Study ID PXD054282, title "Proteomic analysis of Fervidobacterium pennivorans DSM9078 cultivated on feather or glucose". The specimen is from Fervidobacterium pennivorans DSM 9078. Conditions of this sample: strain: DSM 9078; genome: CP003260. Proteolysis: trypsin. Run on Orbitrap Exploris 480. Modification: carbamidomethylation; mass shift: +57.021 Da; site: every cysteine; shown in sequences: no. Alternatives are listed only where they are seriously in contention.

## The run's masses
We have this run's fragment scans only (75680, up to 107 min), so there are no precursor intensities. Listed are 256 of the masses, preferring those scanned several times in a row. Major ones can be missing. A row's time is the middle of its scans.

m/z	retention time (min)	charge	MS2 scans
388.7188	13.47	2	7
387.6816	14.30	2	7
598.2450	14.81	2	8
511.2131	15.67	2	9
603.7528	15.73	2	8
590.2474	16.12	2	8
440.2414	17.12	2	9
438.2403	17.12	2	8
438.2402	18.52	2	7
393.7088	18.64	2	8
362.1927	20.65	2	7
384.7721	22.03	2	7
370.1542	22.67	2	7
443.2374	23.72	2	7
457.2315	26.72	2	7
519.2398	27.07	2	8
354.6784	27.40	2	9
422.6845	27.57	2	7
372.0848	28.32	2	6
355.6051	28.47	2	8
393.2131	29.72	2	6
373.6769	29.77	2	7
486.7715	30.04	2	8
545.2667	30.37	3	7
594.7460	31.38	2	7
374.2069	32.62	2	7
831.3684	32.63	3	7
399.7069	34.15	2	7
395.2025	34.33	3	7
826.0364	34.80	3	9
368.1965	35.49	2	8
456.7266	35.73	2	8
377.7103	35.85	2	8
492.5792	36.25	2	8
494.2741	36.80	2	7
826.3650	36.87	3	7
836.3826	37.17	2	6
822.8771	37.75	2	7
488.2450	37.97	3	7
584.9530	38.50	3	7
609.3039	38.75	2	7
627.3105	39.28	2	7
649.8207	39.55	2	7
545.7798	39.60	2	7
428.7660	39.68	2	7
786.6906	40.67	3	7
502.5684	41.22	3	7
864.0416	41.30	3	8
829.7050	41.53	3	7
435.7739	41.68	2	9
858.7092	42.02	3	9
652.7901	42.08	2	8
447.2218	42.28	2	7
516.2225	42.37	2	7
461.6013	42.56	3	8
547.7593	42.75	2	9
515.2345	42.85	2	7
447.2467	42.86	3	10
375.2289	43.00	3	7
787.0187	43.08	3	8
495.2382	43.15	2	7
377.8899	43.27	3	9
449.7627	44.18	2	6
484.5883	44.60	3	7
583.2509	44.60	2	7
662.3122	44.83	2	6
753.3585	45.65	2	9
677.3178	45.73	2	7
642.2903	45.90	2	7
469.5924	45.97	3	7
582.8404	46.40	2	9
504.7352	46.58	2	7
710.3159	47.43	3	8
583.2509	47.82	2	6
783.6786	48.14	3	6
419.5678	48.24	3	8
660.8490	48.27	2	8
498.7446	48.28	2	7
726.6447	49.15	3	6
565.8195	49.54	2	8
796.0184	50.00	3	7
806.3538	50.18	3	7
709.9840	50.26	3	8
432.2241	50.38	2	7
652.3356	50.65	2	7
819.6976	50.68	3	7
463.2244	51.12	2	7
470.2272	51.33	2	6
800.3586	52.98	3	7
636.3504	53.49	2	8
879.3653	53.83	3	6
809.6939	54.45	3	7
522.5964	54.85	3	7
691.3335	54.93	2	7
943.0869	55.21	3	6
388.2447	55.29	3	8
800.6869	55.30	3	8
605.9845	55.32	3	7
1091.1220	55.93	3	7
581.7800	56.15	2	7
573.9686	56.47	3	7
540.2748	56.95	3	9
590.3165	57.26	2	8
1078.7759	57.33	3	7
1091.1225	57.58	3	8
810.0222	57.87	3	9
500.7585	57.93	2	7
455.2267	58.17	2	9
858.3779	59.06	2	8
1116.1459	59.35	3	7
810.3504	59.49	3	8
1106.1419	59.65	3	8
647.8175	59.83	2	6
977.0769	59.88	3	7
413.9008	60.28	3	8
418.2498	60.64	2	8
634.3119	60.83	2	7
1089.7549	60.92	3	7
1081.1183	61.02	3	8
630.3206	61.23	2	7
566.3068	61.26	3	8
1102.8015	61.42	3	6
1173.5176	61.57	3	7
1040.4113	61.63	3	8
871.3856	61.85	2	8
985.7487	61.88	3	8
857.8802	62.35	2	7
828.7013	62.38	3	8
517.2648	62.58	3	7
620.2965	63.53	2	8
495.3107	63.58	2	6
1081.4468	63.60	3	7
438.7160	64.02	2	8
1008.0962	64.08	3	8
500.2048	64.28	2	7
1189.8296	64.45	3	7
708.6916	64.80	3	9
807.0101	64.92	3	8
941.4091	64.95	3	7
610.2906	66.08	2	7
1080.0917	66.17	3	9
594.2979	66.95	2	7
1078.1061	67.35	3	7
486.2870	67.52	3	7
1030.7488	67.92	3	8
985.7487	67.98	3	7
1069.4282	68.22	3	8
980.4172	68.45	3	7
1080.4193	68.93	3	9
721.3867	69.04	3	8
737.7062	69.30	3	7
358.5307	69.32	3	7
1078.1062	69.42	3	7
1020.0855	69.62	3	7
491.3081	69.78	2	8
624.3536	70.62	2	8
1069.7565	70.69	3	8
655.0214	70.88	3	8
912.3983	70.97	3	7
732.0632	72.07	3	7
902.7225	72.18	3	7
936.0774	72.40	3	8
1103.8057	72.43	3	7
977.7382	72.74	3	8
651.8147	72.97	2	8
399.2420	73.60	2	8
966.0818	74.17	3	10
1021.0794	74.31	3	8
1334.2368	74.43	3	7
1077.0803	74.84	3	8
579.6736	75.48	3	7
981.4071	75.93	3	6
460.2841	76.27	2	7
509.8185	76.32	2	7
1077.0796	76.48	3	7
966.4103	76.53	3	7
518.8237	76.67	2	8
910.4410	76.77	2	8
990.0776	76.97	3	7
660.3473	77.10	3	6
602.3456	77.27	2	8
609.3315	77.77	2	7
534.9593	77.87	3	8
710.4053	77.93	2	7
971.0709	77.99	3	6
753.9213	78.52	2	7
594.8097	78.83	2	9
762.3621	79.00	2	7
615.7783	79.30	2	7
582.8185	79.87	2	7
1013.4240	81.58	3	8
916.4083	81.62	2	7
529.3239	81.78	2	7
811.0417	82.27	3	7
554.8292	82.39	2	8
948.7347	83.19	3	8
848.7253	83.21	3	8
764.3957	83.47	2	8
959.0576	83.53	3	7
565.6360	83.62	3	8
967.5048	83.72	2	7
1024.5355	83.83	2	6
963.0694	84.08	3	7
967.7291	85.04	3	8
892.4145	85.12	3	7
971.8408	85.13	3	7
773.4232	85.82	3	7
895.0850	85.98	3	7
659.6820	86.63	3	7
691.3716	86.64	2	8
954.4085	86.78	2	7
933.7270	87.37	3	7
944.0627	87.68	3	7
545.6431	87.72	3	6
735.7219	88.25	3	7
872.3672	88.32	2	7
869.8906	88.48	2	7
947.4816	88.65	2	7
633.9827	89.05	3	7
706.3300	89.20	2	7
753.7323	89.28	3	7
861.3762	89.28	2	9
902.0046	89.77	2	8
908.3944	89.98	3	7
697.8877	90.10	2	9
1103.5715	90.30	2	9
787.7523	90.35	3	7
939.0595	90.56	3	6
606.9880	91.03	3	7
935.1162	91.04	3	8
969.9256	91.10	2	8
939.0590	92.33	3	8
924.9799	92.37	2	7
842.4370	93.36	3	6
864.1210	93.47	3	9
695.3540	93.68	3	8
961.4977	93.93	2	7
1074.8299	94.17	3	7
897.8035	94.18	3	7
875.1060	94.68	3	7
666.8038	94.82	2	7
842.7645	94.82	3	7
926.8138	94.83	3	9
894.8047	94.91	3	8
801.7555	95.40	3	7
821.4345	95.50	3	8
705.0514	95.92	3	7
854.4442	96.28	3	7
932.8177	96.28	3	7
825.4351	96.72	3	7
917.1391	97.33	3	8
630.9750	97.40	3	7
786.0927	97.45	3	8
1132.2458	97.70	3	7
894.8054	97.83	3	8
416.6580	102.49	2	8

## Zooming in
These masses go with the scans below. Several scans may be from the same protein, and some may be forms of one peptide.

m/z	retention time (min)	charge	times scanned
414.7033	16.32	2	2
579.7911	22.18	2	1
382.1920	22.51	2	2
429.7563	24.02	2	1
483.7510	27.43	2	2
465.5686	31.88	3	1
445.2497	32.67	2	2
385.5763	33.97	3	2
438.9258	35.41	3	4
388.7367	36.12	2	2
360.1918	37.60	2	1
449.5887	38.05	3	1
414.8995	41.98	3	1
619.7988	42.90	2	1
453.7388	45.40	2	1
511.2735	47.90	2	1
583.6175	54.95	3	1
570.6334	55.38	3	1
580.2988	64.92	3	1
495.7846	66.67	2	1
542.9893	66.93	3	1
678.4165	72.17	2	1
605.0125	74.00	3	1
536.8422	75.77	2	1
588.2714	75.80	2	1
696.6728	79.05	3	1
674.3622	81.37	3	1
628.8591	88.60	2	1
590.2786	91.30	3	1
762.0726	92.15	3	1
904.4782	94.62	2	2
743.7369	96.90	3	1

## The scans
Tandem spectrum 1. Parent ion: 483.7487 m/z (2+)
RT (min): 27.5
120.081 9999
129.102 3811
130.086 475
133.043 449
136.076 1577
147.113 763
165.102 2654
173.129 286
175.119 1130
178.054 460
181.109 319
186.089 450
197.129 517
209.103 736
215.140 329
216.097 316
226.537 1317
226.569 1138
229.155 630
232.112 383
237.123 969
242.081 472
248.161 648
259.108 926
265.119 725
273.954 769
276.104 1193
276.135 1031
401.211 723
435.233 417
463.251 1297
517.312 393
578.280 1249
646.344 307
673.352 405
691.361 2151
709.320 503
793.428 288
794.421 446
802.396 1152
Peptide candidates:
- FQIDSQTK, 99%
Source protein: CRISPR-associated endoribonuclease (Ferpe_1548, H9UDM2)
Peaks accounted for:
- 147.113: y1+
- 248.161: y2+
- 463.251: y4+
- 578.280: y5+
- 691.361: y6+
- 276.135: b2+
- 129.102: y1-H2O+
- 130.086: y1-NH3+
- 673.352: y6-H2O+
- 802.396: y7-NH3+
- 401.211: y7-H2O++
- 259.108: b2-NH3+
- 216.097: internal SQ
- 120.081: immonium F

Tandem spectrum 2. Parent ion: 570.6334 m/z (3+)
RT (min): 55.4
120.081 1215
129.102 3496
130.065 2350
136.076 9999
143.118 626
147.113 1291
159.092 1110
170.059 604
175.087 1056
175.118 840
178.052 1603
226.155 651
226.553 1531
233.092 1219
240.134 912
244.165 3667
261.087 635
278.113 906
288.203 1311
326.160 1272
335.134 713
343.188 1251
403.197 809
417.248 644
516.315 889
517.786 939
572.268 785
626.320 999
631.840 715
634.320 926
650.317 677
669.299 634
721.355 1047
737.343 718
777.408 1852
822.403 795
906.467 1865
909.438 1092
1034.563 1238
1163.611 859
Peptide candidates:
- YNGIVEKENFVEIR, 99%
Source protein: Phosphoesterase (MutT family) (Ferpe_1972, H9UES7)
Peaks accounted for:
- 175.118: y1+
- 288.203: y2+
- 417.248: y3+
- 516.315: y4+
- 906.467: y7+
- 1034.563: y8+
- 517.786: y8++
- 1163.611: y9+
- 631.840: y10++
- 278.113: b2+
- 335.134: b3+
- 261.087: b2-NH3+
- 120.081: immonium F
- 136.076: immonium Y

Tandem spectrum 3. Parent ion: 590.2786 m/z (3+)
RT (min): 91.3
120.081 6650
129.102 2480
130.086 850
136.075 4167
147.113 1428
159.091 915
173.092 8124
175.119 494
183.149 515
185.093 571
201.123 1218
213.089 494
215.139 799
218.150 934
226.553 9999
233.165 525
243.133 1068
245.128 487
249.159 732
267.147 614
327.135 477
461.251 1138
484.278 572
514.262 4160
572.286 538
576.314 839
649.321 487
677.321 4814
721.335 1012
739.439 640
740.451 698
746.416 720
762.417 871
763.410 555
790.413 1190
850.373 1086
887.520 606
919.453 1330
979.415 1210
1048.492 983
Peptide candidates:
- RLEDYIEEMEGWAK, 99%
Source protein: Phosphoesterase (MutT family) (Ferpe_1972, H9UES7)
Peaks accounted for:
- 147.113: y1+
- 218.150: y2+
- 461.251: y4+
- 721.335: y6+
- 850.373: y7+
- 979.415: y8+
- 514.262: b4+
- 677.321: b5+
- 790.413: b6+
- 919.453: b7+
- 1048.492: b8+
- 129.102: y1-H2O+
- 130.086: y1-NH3+
- 201.123: y2-NH3+
- 572.286: y5-H2O+
- 762.417: a6+
- 215.139: internal LE-CO
- 243.133: internal LE
- 136.075: immonium Y
- 159.091: immonium W

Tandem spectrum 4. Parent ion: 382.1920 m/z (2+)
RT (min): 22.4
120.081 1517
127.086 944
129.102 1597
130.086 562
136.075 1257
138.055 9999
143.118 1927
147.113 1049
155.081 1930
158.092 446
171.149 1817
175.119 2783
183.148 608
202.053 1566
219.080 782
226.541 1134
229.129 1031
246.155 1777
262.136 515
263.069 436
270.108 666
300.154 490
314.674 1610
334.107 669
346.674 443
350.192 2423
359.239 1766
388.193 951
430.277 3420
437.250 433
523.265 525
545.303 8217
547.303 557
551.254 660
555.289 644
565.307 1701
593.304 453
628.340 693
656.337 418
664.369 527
Peptide candidates: no reliable match

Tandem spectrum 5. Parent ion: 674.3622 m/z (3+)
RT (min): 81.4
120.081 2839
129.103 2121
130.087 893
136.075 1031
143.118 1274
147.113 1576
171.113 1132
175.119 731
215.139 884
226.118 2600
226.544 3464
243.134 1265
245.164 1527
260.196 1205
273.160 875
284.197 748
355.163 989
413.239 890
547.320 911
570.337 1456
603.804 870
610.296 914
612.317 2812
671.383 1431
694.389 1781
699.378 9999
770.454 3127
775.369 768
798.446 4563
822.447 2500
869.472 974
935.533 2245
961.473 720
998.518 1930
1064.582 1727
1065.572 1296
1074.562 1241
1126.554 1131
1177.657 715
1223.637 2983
Peptide candidates:
- GRTGVVEVPQEEFFSVLK, 90%
Source protein: Phosphoesterase (MutT family) (Ferpe_1972, H9UES7)
Peaks accounted for:
- 147.113: y1+
- 260.196: y2+
- 869.472: y7+
- 998.518: y8+
- 1223.637: y10+
- 612.317: y10++
- 570.337: b6+
- 699.378: b7+
- 798.446: b8+
- 129.103: y1-H2O+
- 130.087: y1-NH3+
- 215.139: y4-NH3++
- 603.804: y10-NH3++
- 671.383: a7+
- 770.454: a8+
- 226.118: internal PQ
- 355.163: internal PQE
- 120.081: immonium F

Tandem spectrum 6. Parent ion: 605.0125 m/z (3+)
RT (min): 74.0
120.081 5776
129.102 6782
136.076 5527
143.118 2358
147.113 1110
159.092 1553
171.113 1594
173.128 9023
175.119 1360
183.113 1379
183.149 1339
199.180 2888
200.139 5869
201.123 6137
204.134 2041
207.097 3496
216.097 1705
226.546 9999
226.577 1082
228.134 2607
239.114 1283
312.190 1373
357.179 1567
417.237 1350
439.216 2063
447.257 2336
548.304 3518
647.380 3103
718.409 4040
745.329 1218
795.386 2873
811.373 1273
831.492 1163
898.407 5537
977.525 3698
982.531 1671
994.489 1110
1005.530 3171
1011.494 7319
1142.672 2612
Peptide candidates:
- NLEWKPTIIAVTGSVGK, 99%
Source protein: UDP-N-acetylmuramoylalanine--D-glutamate ligase (murD, H9UEN3)
Peaks accounted for:
- 147.113: y1+
- 204.134: y2+
- 447.257: y5+
- 548.304: y6+
- 718.409: y8+
- 831.492: y9+
- 1142.672: y12+
- 228.134: b2+
- 357.179: b3+
- 982.531: b8+
- 129.102: y1-H2O+
- 200.139: a2+
- 312.190: internal PTI
- 159.092: immonium W

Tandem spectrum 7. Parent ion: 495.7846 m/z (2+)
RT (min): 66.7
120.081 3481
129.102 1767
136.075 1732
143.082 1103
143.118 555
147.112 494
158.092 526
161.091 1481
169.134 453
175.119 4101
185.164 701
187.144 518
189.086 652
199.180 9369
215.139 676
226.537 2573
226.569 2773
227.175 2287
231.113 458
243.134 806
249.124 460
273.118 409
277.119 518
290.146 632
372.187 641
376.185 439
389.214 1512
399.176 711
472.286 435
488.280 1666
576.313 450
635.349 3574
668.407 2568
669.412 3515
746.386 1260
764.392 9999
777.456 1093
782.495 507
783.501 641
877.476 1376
Peptide candidates:
- LIEFVVDR, 99%
Source protein: CRISPR-associated endoribonuclease (Ferpe_1548, H9UDM2)
Peaks accounted for:
- 175.119: y1+
- 290.146: y2+
- 389.214: y3+
- 488.280: y4+
- 635.349: y5+
- 764.392: y6+
- 877.476: y7+
- 227.175: b2+
- 158.092: y1-NH3+
- 273.118: y2-NH3+
- 372.187: y3-NH3+
- 746.386: y6-H2O+
- 199.180: a2+
- 215.139: internal IE-CO
- 243.134: internal IE
- 249.124: internal EF-CO
- 277.119: internal EF
- 376.185: internal EFV
- 120.081: immonium F

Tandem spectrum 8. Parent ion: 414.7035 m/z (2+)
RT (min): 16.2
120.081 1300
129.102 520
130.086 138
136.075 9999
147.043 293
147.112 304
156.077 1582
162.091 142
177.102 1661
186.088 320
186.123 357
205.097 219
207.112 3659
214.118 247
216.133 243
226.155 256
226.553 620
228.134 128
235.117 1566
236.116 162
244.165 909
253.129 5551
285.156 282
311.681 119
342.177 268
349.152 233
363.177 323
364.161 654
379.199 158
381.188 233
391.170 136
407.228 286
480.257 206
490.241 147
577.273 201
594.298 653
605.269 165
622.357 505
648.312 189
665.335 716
Peptide candidates: no peptide assigned

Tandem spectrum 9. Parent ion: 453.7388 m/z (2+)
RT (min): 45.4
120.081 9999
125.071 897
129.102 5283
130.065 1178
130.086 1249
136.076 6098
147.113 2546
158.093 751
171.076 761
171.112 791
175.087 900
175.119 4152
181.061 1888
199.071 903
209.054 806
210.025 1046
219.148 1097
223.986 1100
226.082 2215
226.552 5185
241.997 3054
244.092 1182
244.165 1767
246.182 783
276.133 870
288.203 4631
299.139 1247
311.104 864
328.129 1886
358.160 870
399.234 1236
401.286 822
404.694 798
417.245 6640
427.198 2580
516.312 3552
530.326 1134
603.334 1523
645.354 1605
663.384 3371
Relative to scan 2, this peptide measures about 803.42 Da lighter. The peaks in common include that scan's y1+, y2+, y3+ and y4+.
Peptide candidates:
- ENFVEIR, 99%
Source protein: Phosphoesterase (MutT family) (Ferpe_1972, H9UES7)
Peaks accounted for:
- 175.119: y1+
- 288.203: y2+
- 417.245: y3+
- 516.312: y4+
- 663.384: y5+
- 244.092: b2+
- 158.093: y1-NH3+
- 399.234: y3-H2O+
- 226.082: b2-H2O+
- 120.081: immonium F

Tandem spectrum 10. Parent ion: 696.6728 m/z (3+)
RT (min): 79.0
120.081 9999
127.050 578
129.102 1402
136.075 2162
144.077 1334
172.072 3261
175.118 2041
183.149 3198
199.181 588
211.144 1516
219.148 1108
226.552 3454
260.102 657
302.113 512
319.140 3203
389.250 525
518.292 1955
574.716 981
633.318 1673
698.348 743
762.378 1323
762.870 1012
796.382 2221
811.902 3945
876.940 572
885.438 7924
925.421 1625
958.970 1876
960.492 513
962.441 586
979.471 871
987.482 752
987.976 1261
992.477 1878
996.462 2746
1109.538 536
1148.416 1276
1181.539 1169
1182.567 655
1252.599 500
Peptide candidates:
- NGFFVEREIAEYDETIR, 99%
Source protein: Phosphoesterase (MutT family) (Ferpe_1972, H9UES7)
Peaks accounted for:
- 175.118: y1+
- 389.250: y3+
- 518.292: y4+
- 633.318: y5+
- 796.382: y6+
- 925.421: y7+
- 996.462: y8+
- 1109.538: y9+
- 811.902: y13++
- 885.438: y14++
- 958.970: y15++
- 987.482: y16++
- 172.072: b2+
- 319.140: b3+
- 302.113: b3-NH3+
- 962.441: b8-NH3+
- 144.077: a2+
- 120.081: immonium F
- 136.075: immonium Y
- 987.976: y16++ isotope

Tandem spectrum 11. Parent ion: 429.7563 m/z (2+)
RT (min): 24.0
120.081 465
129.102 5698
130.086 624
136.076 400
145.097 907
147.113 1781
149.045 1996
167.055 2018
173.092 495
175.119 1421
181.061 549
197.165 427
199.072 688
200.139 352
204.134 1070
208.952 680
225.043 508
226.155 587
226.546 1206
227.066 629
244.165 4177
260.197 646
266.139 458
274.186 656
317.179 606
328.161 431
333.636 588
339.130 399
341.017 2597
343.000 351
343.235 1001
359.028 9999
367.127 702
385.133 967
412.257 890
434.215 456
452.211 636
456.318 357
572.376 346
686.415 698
Peptide candidates:
- ATNAAAVLK, 90%
Source protein: UDP-N-acetylmuramoylalanine--D-glutamate ligase (murD, H9UEN3)
Peaks accounted for:
- 147.113: y1+
- 260.197: y2+
- 572.376: y6+
- 686.415: y7+
- 173.092: b2+
- 129.102: y1-H2O+
- 130.086: y1-NH3+
- 145.097: a2+

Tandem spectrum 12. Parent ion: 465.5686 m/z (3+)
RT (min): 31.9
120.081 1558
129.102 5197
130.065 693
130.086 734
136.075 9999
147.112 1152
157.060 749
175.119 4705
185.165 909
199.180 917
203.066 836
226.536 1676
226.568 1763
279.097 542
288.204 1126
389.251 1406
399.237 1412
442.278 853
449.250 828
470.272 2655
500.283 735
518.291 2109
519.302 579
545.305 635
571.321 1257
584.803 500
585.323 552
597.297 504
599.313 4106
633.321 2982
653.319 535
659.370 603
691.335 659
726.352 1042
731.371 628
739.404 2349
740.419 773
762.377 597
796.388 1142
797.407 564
Against scan 10, the neutral mass is about 693.31 Da lighter. The peaks in common include scan 10's y1+, y3+, y4+, y5+ and y6+.
Peptide candidates:
- REIAEYDETIR, 99%
Source protein: Phosphoesterase (MutT family) (Ferpe_1972, H9UES7)
Peaks accounted for:
- 175.119: y1+
- 288.204: y2+
- 389.251: y3+
- 518.291: y4+
- 633.321: y5+
- 796.388: y6+
- 399.237: b3+
- 470.272: b4+
- 599.313: b5+
- 762.377: b6+
- 500.283: y4-H2O+
- 442.278: a4+
- 571.321: a5+
- 279.097: internal YD
- 136.075: immonium Y

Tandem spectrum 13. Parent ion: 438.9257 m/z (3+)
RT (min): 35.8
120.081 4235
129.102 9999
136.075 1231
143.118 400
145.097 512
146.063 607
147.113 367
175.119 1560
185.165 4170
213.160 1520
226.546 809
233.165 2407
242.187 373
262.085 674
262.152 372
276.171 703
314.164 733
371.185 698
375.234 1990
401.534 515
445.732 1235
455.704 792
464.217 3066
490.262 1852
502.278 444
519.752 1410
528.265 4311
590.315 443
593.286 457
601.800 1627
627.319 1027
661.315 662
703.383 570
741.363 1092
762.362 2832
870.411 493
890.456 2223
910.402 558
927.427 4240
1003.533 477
Peptide candidates:
- VLVIKTEEVER, 99%
Source protein: Phosphoesterase (MutT family) (Ferpe_1972, H9UES7)
Peaks accounted for:
- 175.119: y1+
- 661.315: y5+
- 762.362: y6+
- 890.456: y7+
- 445.732: y7++
- 1003.533: y8+
- 502.278: y8++
- 213.160: b2+
- 185.165: a2+

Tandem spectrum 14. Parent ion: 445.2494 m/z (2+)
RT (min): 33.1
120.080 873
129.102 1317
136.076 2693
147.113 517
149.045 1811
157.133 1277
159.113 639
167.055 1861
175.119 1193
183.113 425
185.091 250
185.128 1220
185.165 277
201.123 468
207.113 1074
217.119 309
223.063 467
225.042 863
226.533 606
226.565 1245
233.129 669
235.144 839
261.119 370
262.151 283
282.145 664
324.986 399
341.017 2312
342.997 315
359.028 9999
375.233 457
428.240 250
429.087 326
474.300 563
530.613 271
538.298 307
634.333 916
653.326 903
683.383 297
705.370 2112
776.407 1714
Peptide candidates:
- IAACVLSR, 99%
Source protein: Deoxyribose-phosphate aldolase (deoC, H9U9N2)
Peaks accounted for:
- 175.119: y1+
- 262.151: y2+
- 375.233: y3+
- 474.300: y4+
- 634.333: y5+
- 705.370: y6+
- 776.407: y7+
- 185.128: b2+
- 157.133: a2+

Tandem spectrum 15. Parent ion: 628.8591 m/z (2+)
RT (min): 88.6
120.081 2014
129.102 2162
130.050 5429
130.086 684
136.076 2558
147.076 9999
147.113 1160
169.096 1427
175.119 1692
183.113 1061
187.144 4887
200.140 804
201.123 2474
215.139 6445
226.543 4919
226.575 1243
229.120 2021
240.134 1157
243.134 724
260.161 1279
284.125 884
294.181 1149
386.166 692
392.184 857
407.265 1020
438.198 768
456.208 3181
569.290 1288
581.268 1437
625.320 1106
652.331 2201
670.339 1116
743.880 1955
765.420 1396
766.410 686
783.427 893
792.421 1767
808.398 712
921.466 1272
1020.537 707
Peptide candidates: none found
Part of the spectrum fits: EVIDPAIEVEGDNVIFK, charge 3, m/z 629.66; its peaks: y1+ 147.113, b2+ 229.120, y2+ 294.181, y3+ 407.265, b6+ 625.320, y7+ 792.421, y8+ 921.466, y9+ 1020.537

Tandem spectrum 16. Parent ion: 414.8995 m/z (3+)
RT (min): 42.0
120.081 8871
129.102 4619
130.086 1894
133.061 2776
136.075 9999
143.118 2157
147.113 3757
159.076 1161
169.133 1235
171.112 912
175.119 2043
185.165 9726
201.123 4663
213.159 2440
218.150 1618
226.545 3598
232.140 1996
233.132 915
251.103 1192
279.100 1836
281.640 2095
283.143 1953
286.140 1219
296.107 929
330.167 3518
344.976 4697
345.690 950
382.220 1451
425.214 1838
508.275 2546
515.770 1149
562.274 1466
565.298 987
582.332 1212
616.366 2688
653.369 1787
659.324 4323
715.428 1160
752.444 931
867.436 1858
Peptide candidates:
- LVYDVAHNIAK, 99%
Source protein: tRNA-splicing ligase RtcB (rtcB, H9UAR5)
Peaks accounted for:
- 147.113: y1+
- 218.150: y2+
- 582.332: y5+
- 653.369: y6+
- 752.444: y7+
- 515.770: y9++
- 565.298: y10++
- 213.159: b2+
- 129.102: y1-H2O+
- 130.086: y1-NH3+
- 201.123: y2-NH3+
- 185.165: a2+
- 286.140: internal DVA
- 136.075: immonium Y

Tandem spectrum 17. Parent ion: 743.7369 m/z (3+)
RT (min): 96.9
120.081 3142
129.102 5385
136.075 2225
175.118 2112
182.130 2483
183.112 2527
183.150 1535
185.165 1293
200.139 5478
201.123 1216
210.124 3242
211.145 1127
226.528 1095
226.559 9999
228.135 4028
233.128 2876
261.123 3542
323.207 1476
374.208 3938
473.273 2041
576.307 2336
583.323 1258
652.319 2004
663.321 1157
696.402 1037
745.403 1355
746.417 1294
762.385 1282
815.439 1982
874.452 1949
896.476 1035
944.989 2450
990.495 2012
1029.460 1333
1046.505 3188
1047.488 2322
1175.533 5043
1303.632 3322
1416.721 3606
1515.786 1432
Peptide candidates:
- QVIPYIVLKEGDEYIFFR, 99%
Source protein: Phosphoesterase (MutT family) (Ferpe_1972, H9UES7)
Peaks accounted for:
- 175.118: y1+
- 745.403: y5+
- 874.452: y6+
- 1046.505: y8+
- 1175.533: y9+
- 1303.632: y10+
- 652.319: y10++
- 1416.721: y11+
- 1515.786: y12+
- 896.476: y14++
- 944.989: y15++
- 228.135: b2+
- 1029.460: y8-NH3+
- 210.124: b2-H2O+
- 323.207: b3-H2O+
- 583.323: b5-H2O+
- 696.402: b6-H2O+
- 815.439: b14-H2O++
- 200.139: a2+
- 183.150: internal IP-CO
- 211.145: internal IP
- 233.128: internal PY-CO
- 261.123: internal PY
- 374.208: internal IPY
- 473.273: internal VIPY
- 120.081: immonium F
- 136.075: immonium Y

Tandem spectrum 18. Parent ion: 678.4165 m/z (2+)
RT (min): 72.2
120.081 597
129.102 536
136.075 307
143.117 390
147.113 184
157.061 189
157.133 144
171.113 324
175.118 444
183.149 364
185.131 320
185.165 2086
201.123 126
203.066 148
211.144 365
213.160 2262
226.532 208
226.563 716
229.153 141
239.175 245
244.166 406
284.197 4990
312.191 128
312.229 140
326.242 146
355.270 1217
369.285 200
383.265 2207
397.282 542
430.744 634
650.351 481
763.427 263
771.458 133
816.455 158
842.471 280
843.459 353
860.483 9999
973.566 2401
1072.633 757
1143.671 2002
Peptide candidates:
- VIAVIPITSTVSR, 99%
Source protein: DUF370 domain-containing protein (Ferpe_1262, H9UCU9)
Peaks accounted for:
- 175.118: y1+
- 650.351: y6+
- 763.427: y7+
- 860.483: y8+
- 430.744: y8++
- 973.566: y9+
- 1072.633: y10+
- 1143.671: y11+
- 213.160: b2+
- 284.197: b3+
- 383.265: b4+
- 842.471: y8-H2O+
- 843.459: y8-NH3+
- 185.165: a2+
- 355.270: a4+
- 143.117: internal AV-CO
- 171.113: internal AV
- 183.149: internal IP-CO
- 201.123: internal TV
- 211.144: internal IP
- 312.191: internal PIT
- 397.282: internal IAVI

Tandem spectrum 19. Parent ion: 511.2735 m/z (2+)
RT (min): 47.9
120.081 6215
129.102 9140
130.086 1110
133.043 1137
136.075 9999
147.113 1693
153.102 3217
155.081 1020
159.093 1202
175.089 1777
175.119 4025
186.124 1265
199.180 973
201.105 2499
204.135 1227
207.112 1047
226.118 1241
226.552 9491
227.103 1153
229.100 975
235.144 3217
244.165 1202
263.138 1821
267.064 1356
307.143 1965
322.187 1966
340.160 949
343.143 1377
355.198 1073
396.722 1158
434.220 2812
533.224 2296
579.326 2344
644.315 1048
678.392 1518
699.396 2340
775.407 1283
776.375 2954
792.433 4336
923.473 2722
Peptide candidates: unidentified

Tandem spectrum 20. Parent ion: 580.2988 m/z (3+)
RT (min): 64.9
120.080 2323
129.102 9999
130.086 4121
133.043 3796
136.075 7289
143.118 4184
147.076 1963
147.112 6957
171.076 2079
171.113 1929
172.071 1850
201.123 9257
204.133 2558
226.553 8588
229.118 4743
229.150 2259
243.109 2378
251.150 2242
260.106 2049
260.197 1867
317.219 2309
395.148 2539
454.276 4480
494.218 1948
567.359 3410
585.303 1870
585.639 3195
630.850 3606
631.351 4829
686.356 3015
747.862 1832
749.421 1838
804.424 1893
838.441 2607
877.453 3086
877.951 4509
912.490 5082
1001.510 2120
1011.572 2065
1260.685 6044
Peptide candidates:
- VENGAQEVDMVIHIGK, 99%
Source protein: Deoxyribose-phosphate aldolase (deoC, H9U9N2)
Peaks accounted for:
- 147.112: y1+
- 204.133: y2+
- 317.219: y3+
- 454.276: y4+
- 567.359: y5+
- 912.490: y8+
- 1011.572: y9+
- 229.118: b2+
- 129.102: y1-H2O+
- 130.086: y1-NH3+
- 201.123: a2+
- 243.109: internal NGA

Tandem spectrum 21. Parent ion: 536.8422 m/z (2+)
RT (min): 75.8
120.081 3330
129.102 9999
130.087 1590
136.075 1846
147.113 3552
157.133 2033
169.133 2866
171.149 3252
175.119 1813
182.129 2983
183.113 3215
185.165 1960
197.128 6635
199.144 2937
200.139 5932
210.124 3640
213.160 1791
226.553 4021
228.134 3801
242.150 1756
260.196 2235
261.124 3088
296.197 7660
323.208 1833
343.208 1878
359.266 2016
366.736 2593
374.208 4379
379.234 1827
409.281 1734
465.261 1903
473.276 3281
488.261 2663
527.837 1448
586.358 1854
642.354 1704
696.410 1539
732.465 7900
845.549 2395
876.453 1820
Against scan 17, this peptide measures about 1156.52 Da lighter. The peaks in common include that scan's b2+. Shifted by that mass, divided by the ion's charge: scan 17's y10+ to 147.113 (y1+ here), y11+ to 260.196 (y2+ here), y12+ to 359.266 (y3+ here), y15++ to 366.736 (y6++ here).
Peptide candidates:
- QVIPYIVLK, 99%
Source protein: Phosphoesterase (MutT family) (Ferpe_1972, H9UES7)
Peaks accounted for:
- 147.113: y1+
- 260.196: y2+
- 359.266: y3+
- 732.465: y6+
- 366.736: y6++
- 845.549: y7+
- 228.134: b2+
- 129.102: y1-H2O+
- 130.087: y1-NH3+
- 210.124: b2-H2O+
- 323.208: b3-H2O+
- 696.410: b6-H2O+
- 200.139: a2+
- 527.837: parent-H2O++
- 374.208: internal IPY
- 473.276: internal VIPY
- 586.358: internal PYIVL
- 136.075: immonium Y

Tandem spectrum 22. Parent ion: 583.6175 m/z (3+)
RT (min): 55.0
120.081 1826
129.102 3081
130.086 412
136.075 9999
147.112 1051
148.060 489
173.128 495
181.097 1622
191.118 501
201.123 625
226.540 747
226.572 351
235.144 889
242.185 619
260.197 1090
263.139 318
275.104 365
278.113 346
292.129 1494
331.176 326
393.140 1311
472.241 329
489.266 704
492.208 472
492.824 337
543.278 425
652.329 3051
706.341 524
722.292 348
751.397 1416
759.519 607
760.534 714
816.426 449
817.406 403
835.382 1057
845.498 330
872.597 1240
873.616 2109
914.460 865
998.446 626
Peptide candidates:
- LKEGDYEYVYNDIK, 99%
Source protein: Deoxyribose-phosphate aldolase (deoC, H9U9N2)
Peaks accounted for:
- 147.112: y1+
- 260.197: y2+
- 489.266: y4+
- 652.329: y5+
- 751.397: y6+
- 914.460: y7+
- 242.185: b2+
- 543.278: b5+
- 706.341: b6+
- 835.382: b7+
- 998.446: b8+
- 129.102: y1-H2O+
- 130.086: y1-NH3+
- 472.241: y4-NH3+
- 263.139: b5-H2O++
- 278.113: internal YN
- 393.140: internal YND
- 492.208: internal VYND
- 136.075: immonium Y

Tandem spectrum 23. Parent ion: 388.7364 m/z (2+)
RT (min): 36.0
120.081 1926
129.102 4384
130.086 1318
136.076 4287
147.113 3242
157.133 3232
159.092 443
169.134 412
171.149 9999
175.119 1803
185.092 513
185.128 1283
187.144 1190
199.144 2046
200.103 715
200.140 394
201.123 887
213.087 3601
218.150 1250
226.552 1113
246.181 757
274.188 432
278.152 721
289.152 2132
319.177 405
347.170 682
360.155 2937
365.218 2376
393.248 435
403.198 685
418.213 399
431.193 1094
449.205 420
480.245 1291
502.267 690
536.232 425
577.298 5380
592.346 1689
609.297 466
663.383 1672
Peptide candidates:
- LAGAAFVK, 99%
Source protein: Deoxyribose-phosphate aldolase (deoC, H9U9N2)
Peaks accounted for:
- 147.113: y1+
- 246.181: y2+
- 393.248: y3+
- 592.346: y6+
- 663.383: y7+
- 185.128: b2+
- 129.102: y1-H2O+
- 130.086: y1-NH3+
- 157.133: a2+
- 200.103: internal AGA
- 347.170: internal GAAF
- 120.081: immonium F

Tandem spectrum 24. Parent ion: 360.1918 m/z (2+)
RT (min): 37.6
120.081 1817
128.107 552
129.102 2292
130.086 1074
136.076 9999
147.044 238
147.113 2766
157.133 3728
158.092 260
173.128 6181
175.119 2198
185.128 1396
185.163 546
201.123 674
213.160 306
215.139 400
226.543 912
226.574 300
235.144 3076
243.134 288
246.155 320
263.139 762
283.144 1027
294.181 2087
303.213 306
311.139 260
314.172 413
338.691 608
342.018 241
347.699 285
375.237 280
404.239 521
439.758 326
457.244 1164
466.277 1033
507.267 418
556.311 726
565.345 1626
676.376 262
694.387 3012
Peptide candidates: unidentified

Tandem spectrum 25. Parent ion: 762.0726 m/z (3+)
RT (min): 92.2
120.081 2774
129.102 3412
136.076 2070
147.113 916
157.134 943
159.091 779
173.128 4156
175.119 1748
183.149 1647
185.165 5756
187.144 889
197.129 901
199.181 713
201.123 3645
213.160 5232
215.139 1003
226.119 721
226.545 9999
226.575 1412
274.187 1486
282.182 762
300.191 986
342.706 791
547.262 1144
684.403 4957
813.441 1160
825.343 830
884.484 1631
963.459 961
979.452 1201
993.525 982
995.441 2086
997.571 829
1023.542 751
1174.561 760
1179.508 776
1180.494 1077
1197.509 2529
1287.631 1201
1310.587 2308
Peptide candidates:
- SIVFMDSGHSLLLAEPALEVR, 45%
- SIVFMDSGHSLLLAEPAIEVR, 45%
The I/L forms fit the peaks equally well.
Source protein: DUF370 domain-containing protein (Ferpe_1262, H9UCU9)
Fragments explained for the first candidate:
- 175.119: y1+
- 274.187: y2+
- 684.403: y6+
- 342.706: y6++
- 813.441: y7+
- 884.484: y8+
- 997.571: y9+
- 201.123: b2+
- 300.191: b3+
- 1174.561: b11+
- 1287.631: b12+
- 282.182: b3-H2O+
- 173.128: a2+
- 120.081: immonium F

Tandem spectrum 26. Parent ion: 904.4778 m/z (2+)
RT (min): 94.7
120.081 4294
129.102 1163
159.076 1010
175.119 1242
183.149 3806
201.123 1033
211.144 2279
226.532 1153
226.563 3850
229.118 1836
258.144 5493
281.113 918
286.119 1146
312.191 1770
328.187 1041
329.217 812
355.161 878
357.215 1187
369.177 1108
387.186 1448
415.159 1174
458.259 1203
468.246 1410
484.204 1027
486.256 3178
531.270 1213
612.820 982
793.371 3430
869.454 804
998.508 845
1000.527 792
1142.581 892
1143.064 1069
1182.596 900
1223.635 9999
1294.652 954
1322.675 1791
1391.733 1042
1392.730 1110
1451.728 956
Relative to scan 5, this peptide measures about 213.12 Da lighter. Shared peaks include scan 5's y8+ and y10+. Shifted by that mass: scan 5's b6+ to 357.215 (b4+ here), b7+ to 486.256 (b5+ here).
Peptide candidates:
- TGVVEVPQEEFFSVLK, 90%
Source protein: Phosphoesterase (MutT family) (Ferpe_1972, H9UES7)
Peaks accounted for:
- 998.508: y8+
- 1223.635: y10+
- 1322.675: y11+
- 1451.728: y12+
- 159.076: b2+
- 258.144: b3+
- 357.215: b4+
- 486.256: b5+
- 129.102: y1-H2O+
- 468.246: b5-H2O+
- 329.217: a4+
- 458.259: a5+
- 201.123: internal VE-CO
- 229.118: internal VE
- 328.187: internal VVE
- 355.161: internal PQE
- 484.204: internal PQEE
- 120.081: immonium F

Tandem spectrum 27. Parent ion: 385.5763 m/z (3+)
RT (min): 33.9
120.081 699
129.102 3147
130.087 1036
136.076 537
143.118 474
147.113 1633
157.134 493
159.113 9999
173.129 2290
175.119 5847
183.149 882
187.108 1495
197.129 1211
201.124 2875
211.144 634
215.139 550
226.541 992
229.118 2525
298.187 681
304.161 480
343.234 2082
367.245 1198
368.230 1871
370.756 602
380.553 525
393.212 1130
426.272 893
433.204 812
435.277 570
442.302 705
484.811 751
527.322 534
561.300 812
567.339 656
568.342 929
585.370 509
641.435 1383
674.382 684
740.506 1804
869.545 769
Peptide candidates:
- SVVEVAKVPVK, 99%
Source protein: Deoxyribose-phosphate aldolase (deoC, H9U9N2)
Peaks accounted for:
- 147.113: y1+
- 343.234: y3+
- 442.302: y4+
- 641.435: y6+
- 740.506: y7+
- 370.756: y7++
- 869.545: y8+
- 435.277: y8++
- 484.811: y9++
- 187.108: b2+
- 129.102: y1-H2O+
- 130.087: y1-NH3+
- 426.272: y8-H2O++
- 159.113: a2+
- 197.129: internal VP
- 201.124: internal VE-CO
- 229.118: internal VE

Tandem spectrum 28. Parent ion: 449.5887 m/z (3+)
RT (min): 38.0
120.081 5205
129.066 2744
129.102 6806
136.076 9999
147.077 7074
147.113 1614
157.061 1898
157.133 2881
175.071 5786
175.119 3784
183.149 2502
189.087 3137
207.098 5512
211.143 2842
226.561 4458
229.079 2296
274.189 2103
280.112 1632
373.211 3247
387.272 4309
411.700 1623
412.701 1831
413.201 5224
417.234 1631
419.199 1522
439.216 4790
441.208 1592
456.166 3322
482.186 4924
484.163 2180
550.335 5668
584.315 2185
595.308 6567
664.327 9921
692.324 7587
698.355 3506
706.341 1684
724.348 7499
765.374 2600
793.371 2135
Peptide candidates:
- ARINENVYIVR, 99%
Source protein: DUF370 domain-containing protein (Ferpe_1262, H9UCU9)
Peaks accounted for:
- 175.119: y1+
- 274.189: y2+
- 387.272: y3+
- 550.335: y4+
- 584.315: b5+
- 698.355: b6+
- 136.076: immonium Y

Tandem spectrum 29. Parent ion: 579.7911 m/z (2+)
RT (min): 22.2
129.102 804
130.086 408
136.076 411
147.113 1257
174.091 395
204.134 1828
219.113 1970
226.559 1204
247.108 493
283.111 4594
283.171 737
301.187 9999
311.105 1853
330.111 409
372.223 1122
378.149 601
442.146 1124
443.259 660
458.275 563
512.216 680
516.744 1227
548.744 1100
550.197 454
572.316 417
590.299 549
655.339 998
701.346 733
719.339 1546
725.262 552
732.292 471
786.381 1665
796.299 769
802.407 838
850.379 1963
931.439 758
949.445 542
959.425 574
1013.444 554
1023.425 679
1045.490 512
Peptide candidates:
- INETENPVSR, 90%
Source protein: Phosphoesterase (MutT family) (Ferpe_1972, H9UES7)
Peaks accounted for:
- 458.275: y4+
- 572.316: y5+
- 701.346: y6+
- 802.407: y7+
- 931.439: y8+
- 1045.490: y9+

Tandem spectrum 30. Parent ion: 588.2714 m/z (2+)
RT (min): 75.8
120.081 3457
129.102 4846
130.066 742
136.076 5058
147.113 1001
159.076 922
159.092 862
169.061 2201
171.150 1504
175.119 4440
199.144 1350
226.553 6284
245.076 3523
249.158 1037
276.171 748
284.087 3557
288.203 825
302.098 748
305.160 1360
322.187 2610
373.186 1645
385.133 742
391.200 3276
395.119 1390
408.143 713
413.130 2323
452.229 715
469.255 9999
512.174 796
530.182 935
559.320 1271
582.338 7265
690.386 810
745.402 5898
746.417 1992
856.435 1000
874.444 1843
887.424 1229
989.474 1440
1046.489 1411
Relative to scan 17, the neutral mass is about 1053.66 Da lighter. Shared peaks include that scan's y1+, y5+, y6+ and y8+.
Peptide candidates:
- EGDEYIFFR, 99%
Source protein: Phosphoesterase (MutT family) (Ferpe_1972, H9UES7)
Peaks accounted for:
- 175.119: y1+
- 322.187: y2+
- 469.255: y3+
- 582.338: y4+
- 745.402: y5+
- 874.444: y6+
- 989.474: y7+
- 1046.489: y8+
- 302.098: b3+
- 305.160: y2-NH3+
- 452.229: y3-NH3+
- 856.435: y6-H2O+
- 169.061: b2-H2O+
- 284.087: b3-H2O+
- 413.130: b4-H2O+
- 159.076: a2+
- 245.076: internal DE
- 120.081: immonium F
- 136.076: immonium Y

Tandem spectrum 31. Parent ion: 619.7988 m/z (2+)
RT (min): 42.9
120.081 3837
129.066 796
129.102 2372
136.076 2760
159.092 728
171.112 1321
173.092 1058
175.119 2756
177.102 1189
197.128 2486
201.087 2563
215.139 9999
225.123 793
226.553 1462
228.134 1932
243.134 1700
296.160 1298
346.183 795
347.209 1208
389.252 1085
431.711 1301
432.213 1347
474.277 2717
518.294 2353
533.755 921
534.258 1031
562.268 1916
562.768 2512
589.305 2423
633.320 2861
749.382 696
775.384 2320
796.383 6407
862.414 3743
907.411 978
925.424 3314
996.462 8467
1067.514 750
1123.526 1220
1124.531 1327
Against scan 12, the neutral mass is about 156.10 Da lighter. Shared peaks include scan 12's y1+, y3+, y4+, y5+ and y6+. Shifted by that mass: that scan's b3+ to 243.134 (b2+ here).
Peptide candidates:
- EIAEYDETIR, 99%
Source protein: Phosphoesterase (MutT family) (Ferpe_1972, H9UES7)
Peaks accounted for:
- 175.119: y1+
- 389.252: y3+
- 518.294: y4+
- 633.320: y5+
- 796.383: y6+
- 925.424: y7+
- 996.462: y8+
- 243.134: b2+
- 907.411: y7-H2O+
- 225.123: b2-H2O+
- 296.160: b3-H2O+
- 215.139: a2+
- 173.092: internal AE-CO
- 201.087: internal AE
- 136.076: immonium Y

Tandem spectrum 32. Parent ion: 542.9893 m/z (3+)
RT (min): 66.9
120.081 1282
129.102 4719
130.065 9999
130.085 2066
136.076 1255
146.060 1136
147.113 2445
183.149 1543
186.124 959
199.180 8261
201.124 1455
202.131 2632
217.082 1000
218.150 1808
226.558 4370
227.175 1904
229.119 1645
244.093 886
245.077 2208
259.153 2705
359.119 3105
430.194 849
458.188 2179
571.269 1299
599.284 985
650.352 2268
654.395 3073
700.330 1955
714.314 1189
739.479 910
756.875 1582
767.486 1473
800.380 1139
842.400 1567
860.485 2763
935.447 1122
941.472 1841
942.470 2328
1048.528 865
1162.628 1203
Compared with scan 18, this peptide measures about 271.13 Da heavier. Shared peaks include that scan's y6+ and y8+. Shifted by that mass: that scan's b4+ to 654.395 (b6+ here).
Peptide candidates:
- DRVIAVIPITSTVSR, 60%
Source protein: DUF370 domain-containing protein (Ferpe_1262, H9UCU9), if the peptide is right
Peaks accounted for:
- 650.352: y6+
- 860.485: y8+
- 654.395: b6+
- 767.486: b7+
- 739.479: a7+

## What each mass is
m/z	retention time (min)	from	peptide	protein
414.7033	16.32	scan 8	unlabelled	-
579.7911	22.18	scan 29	INETENPVSR	Phosphoesterase (MutT family) (H9UES7)
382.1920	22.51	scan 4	unlabelled	-
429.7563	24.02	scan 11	ATNAAAVLK	murD
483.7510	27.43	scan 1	FQIDSQTK	CRISPR-associated endoribonuclease (H9UDM2)
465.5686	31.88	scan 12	REIAEYDETIR	Phosphoesterase (MutT family) (H9UES7)
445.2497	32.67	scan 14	IAACVLSR	deoC
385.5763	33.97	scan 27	SVVEVAKVPVK	deoC
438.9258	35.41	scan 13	VLVIKTEEVER	Phosphoesterase (MutT family) (H9UES7)
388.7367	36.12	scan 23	LAGAAFVK	deoC
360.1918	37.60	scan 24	unlabelled	-
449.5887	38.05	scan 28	ARINENVYIVR	DUF370 domain-containing protein (H9UCU9)
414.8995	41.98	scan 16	LVYDVAHNIAK	rtcB
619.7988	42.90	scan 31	EIAEYDETIR	Phosphoesterase (MutT family) (H9UES7)
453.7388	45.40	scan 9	ENFVEIR	Phosphoesterase (MutT family) (H9UES7)
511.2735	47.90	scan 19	unlabelled	-
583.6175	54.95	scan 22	LKEGDYEYVYNDIK	deoC
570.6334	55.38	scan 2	YNGIVEKENFVEIR	Phosphoesterase (MutT family) (H9UES7)
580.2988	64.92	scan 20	VENGAQEVDMVIHIGK	deoC
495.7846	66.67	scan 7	LIEFVVDR	CRISPR-associated endoribonuclease (H9UDM2)
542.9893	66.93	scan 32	DRVIAVIPITSTVSR (uncertain)	DUF370 domain-containing protein (H9UCU9), if the peptide is right
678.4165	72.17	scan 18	VIAVIPITSTVSR	DUF370 domain-containing protein (H9UCU9)
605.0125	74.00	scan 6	NLEWKPTIIAVTGSVGK	murD
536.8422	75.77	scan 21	QVIPYIVLK	Phosphoesterase (MutT family) (H9UES7)
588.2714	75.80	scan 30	EGDEYIFFR	Phosphoesterase (MutT family) (H9UES7)
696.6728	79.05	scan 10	NGFFVEREIAEYDETIR	Phosphoesterase (MutT family) (H9UES7)
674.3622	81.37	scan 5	GRTGVVEVPQEEFFSVLK	Phosphoesterase (MutT family) (H9UES7)
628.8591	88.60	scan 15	unlabelled	-
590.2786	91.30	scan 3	RLEDYIEEMEGWAK	Phosphoesterase (MutT family) (H9UES7)
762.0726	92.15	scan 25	SIVFMDSGHSLLLAEPALEVR (I or L uncertain)	DUF370 domain-containing protein (H9UCU9)
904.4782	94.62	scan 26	TGVVEVPQEEFFSVLK	Phosphoesterase (MutT family) (H9UES7)
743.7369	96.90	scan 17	QVIPYIVLKEGDEYIFFR	Phosphoesterase (MutT family) (H9UES7)

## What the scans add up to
- Scans 1 and 7: 2 peptides of CRISPR-associated endoribonuclease (Ferpe_1548, H9UDM2). These scans cover residues 63-70 and 89-96 of its 246 residues.
- Scans 2, 3, 5, 9, 10, 12, 13, 17, 21, 26, 29, 30 and 31: 13 peptides of Phosphoesterase (MutT family) (Ferpe_1972, H9UES7). These scans cover residues 13-23, 27-79, 138-147, 160-173 and 176-189 of its 200 residues.
- Scans 6 and 11: 2 peptides of UDP-N-acetylmuramoylalanine--D-glutamate ligase (murD, H9UEN3). These scans cover residues 97-113 and 300-308 of its 420 residues.
- Scans 14, 20, 22, 23 and 27: 5 peptides of Deoxyribose-phosphate aldolase (deoC, H9U9N2). These scans cover residues 110-150 and 164-179 of its 249 residues.
- Scans 18, 25 and 28: 3 peptides of DUF370 domain-containing protein (Ferpe_1262, H9UCU9). These scans cover residues 6-16, 19-31 and 54-74 of its 79 residues. Scan 32 may belong here too.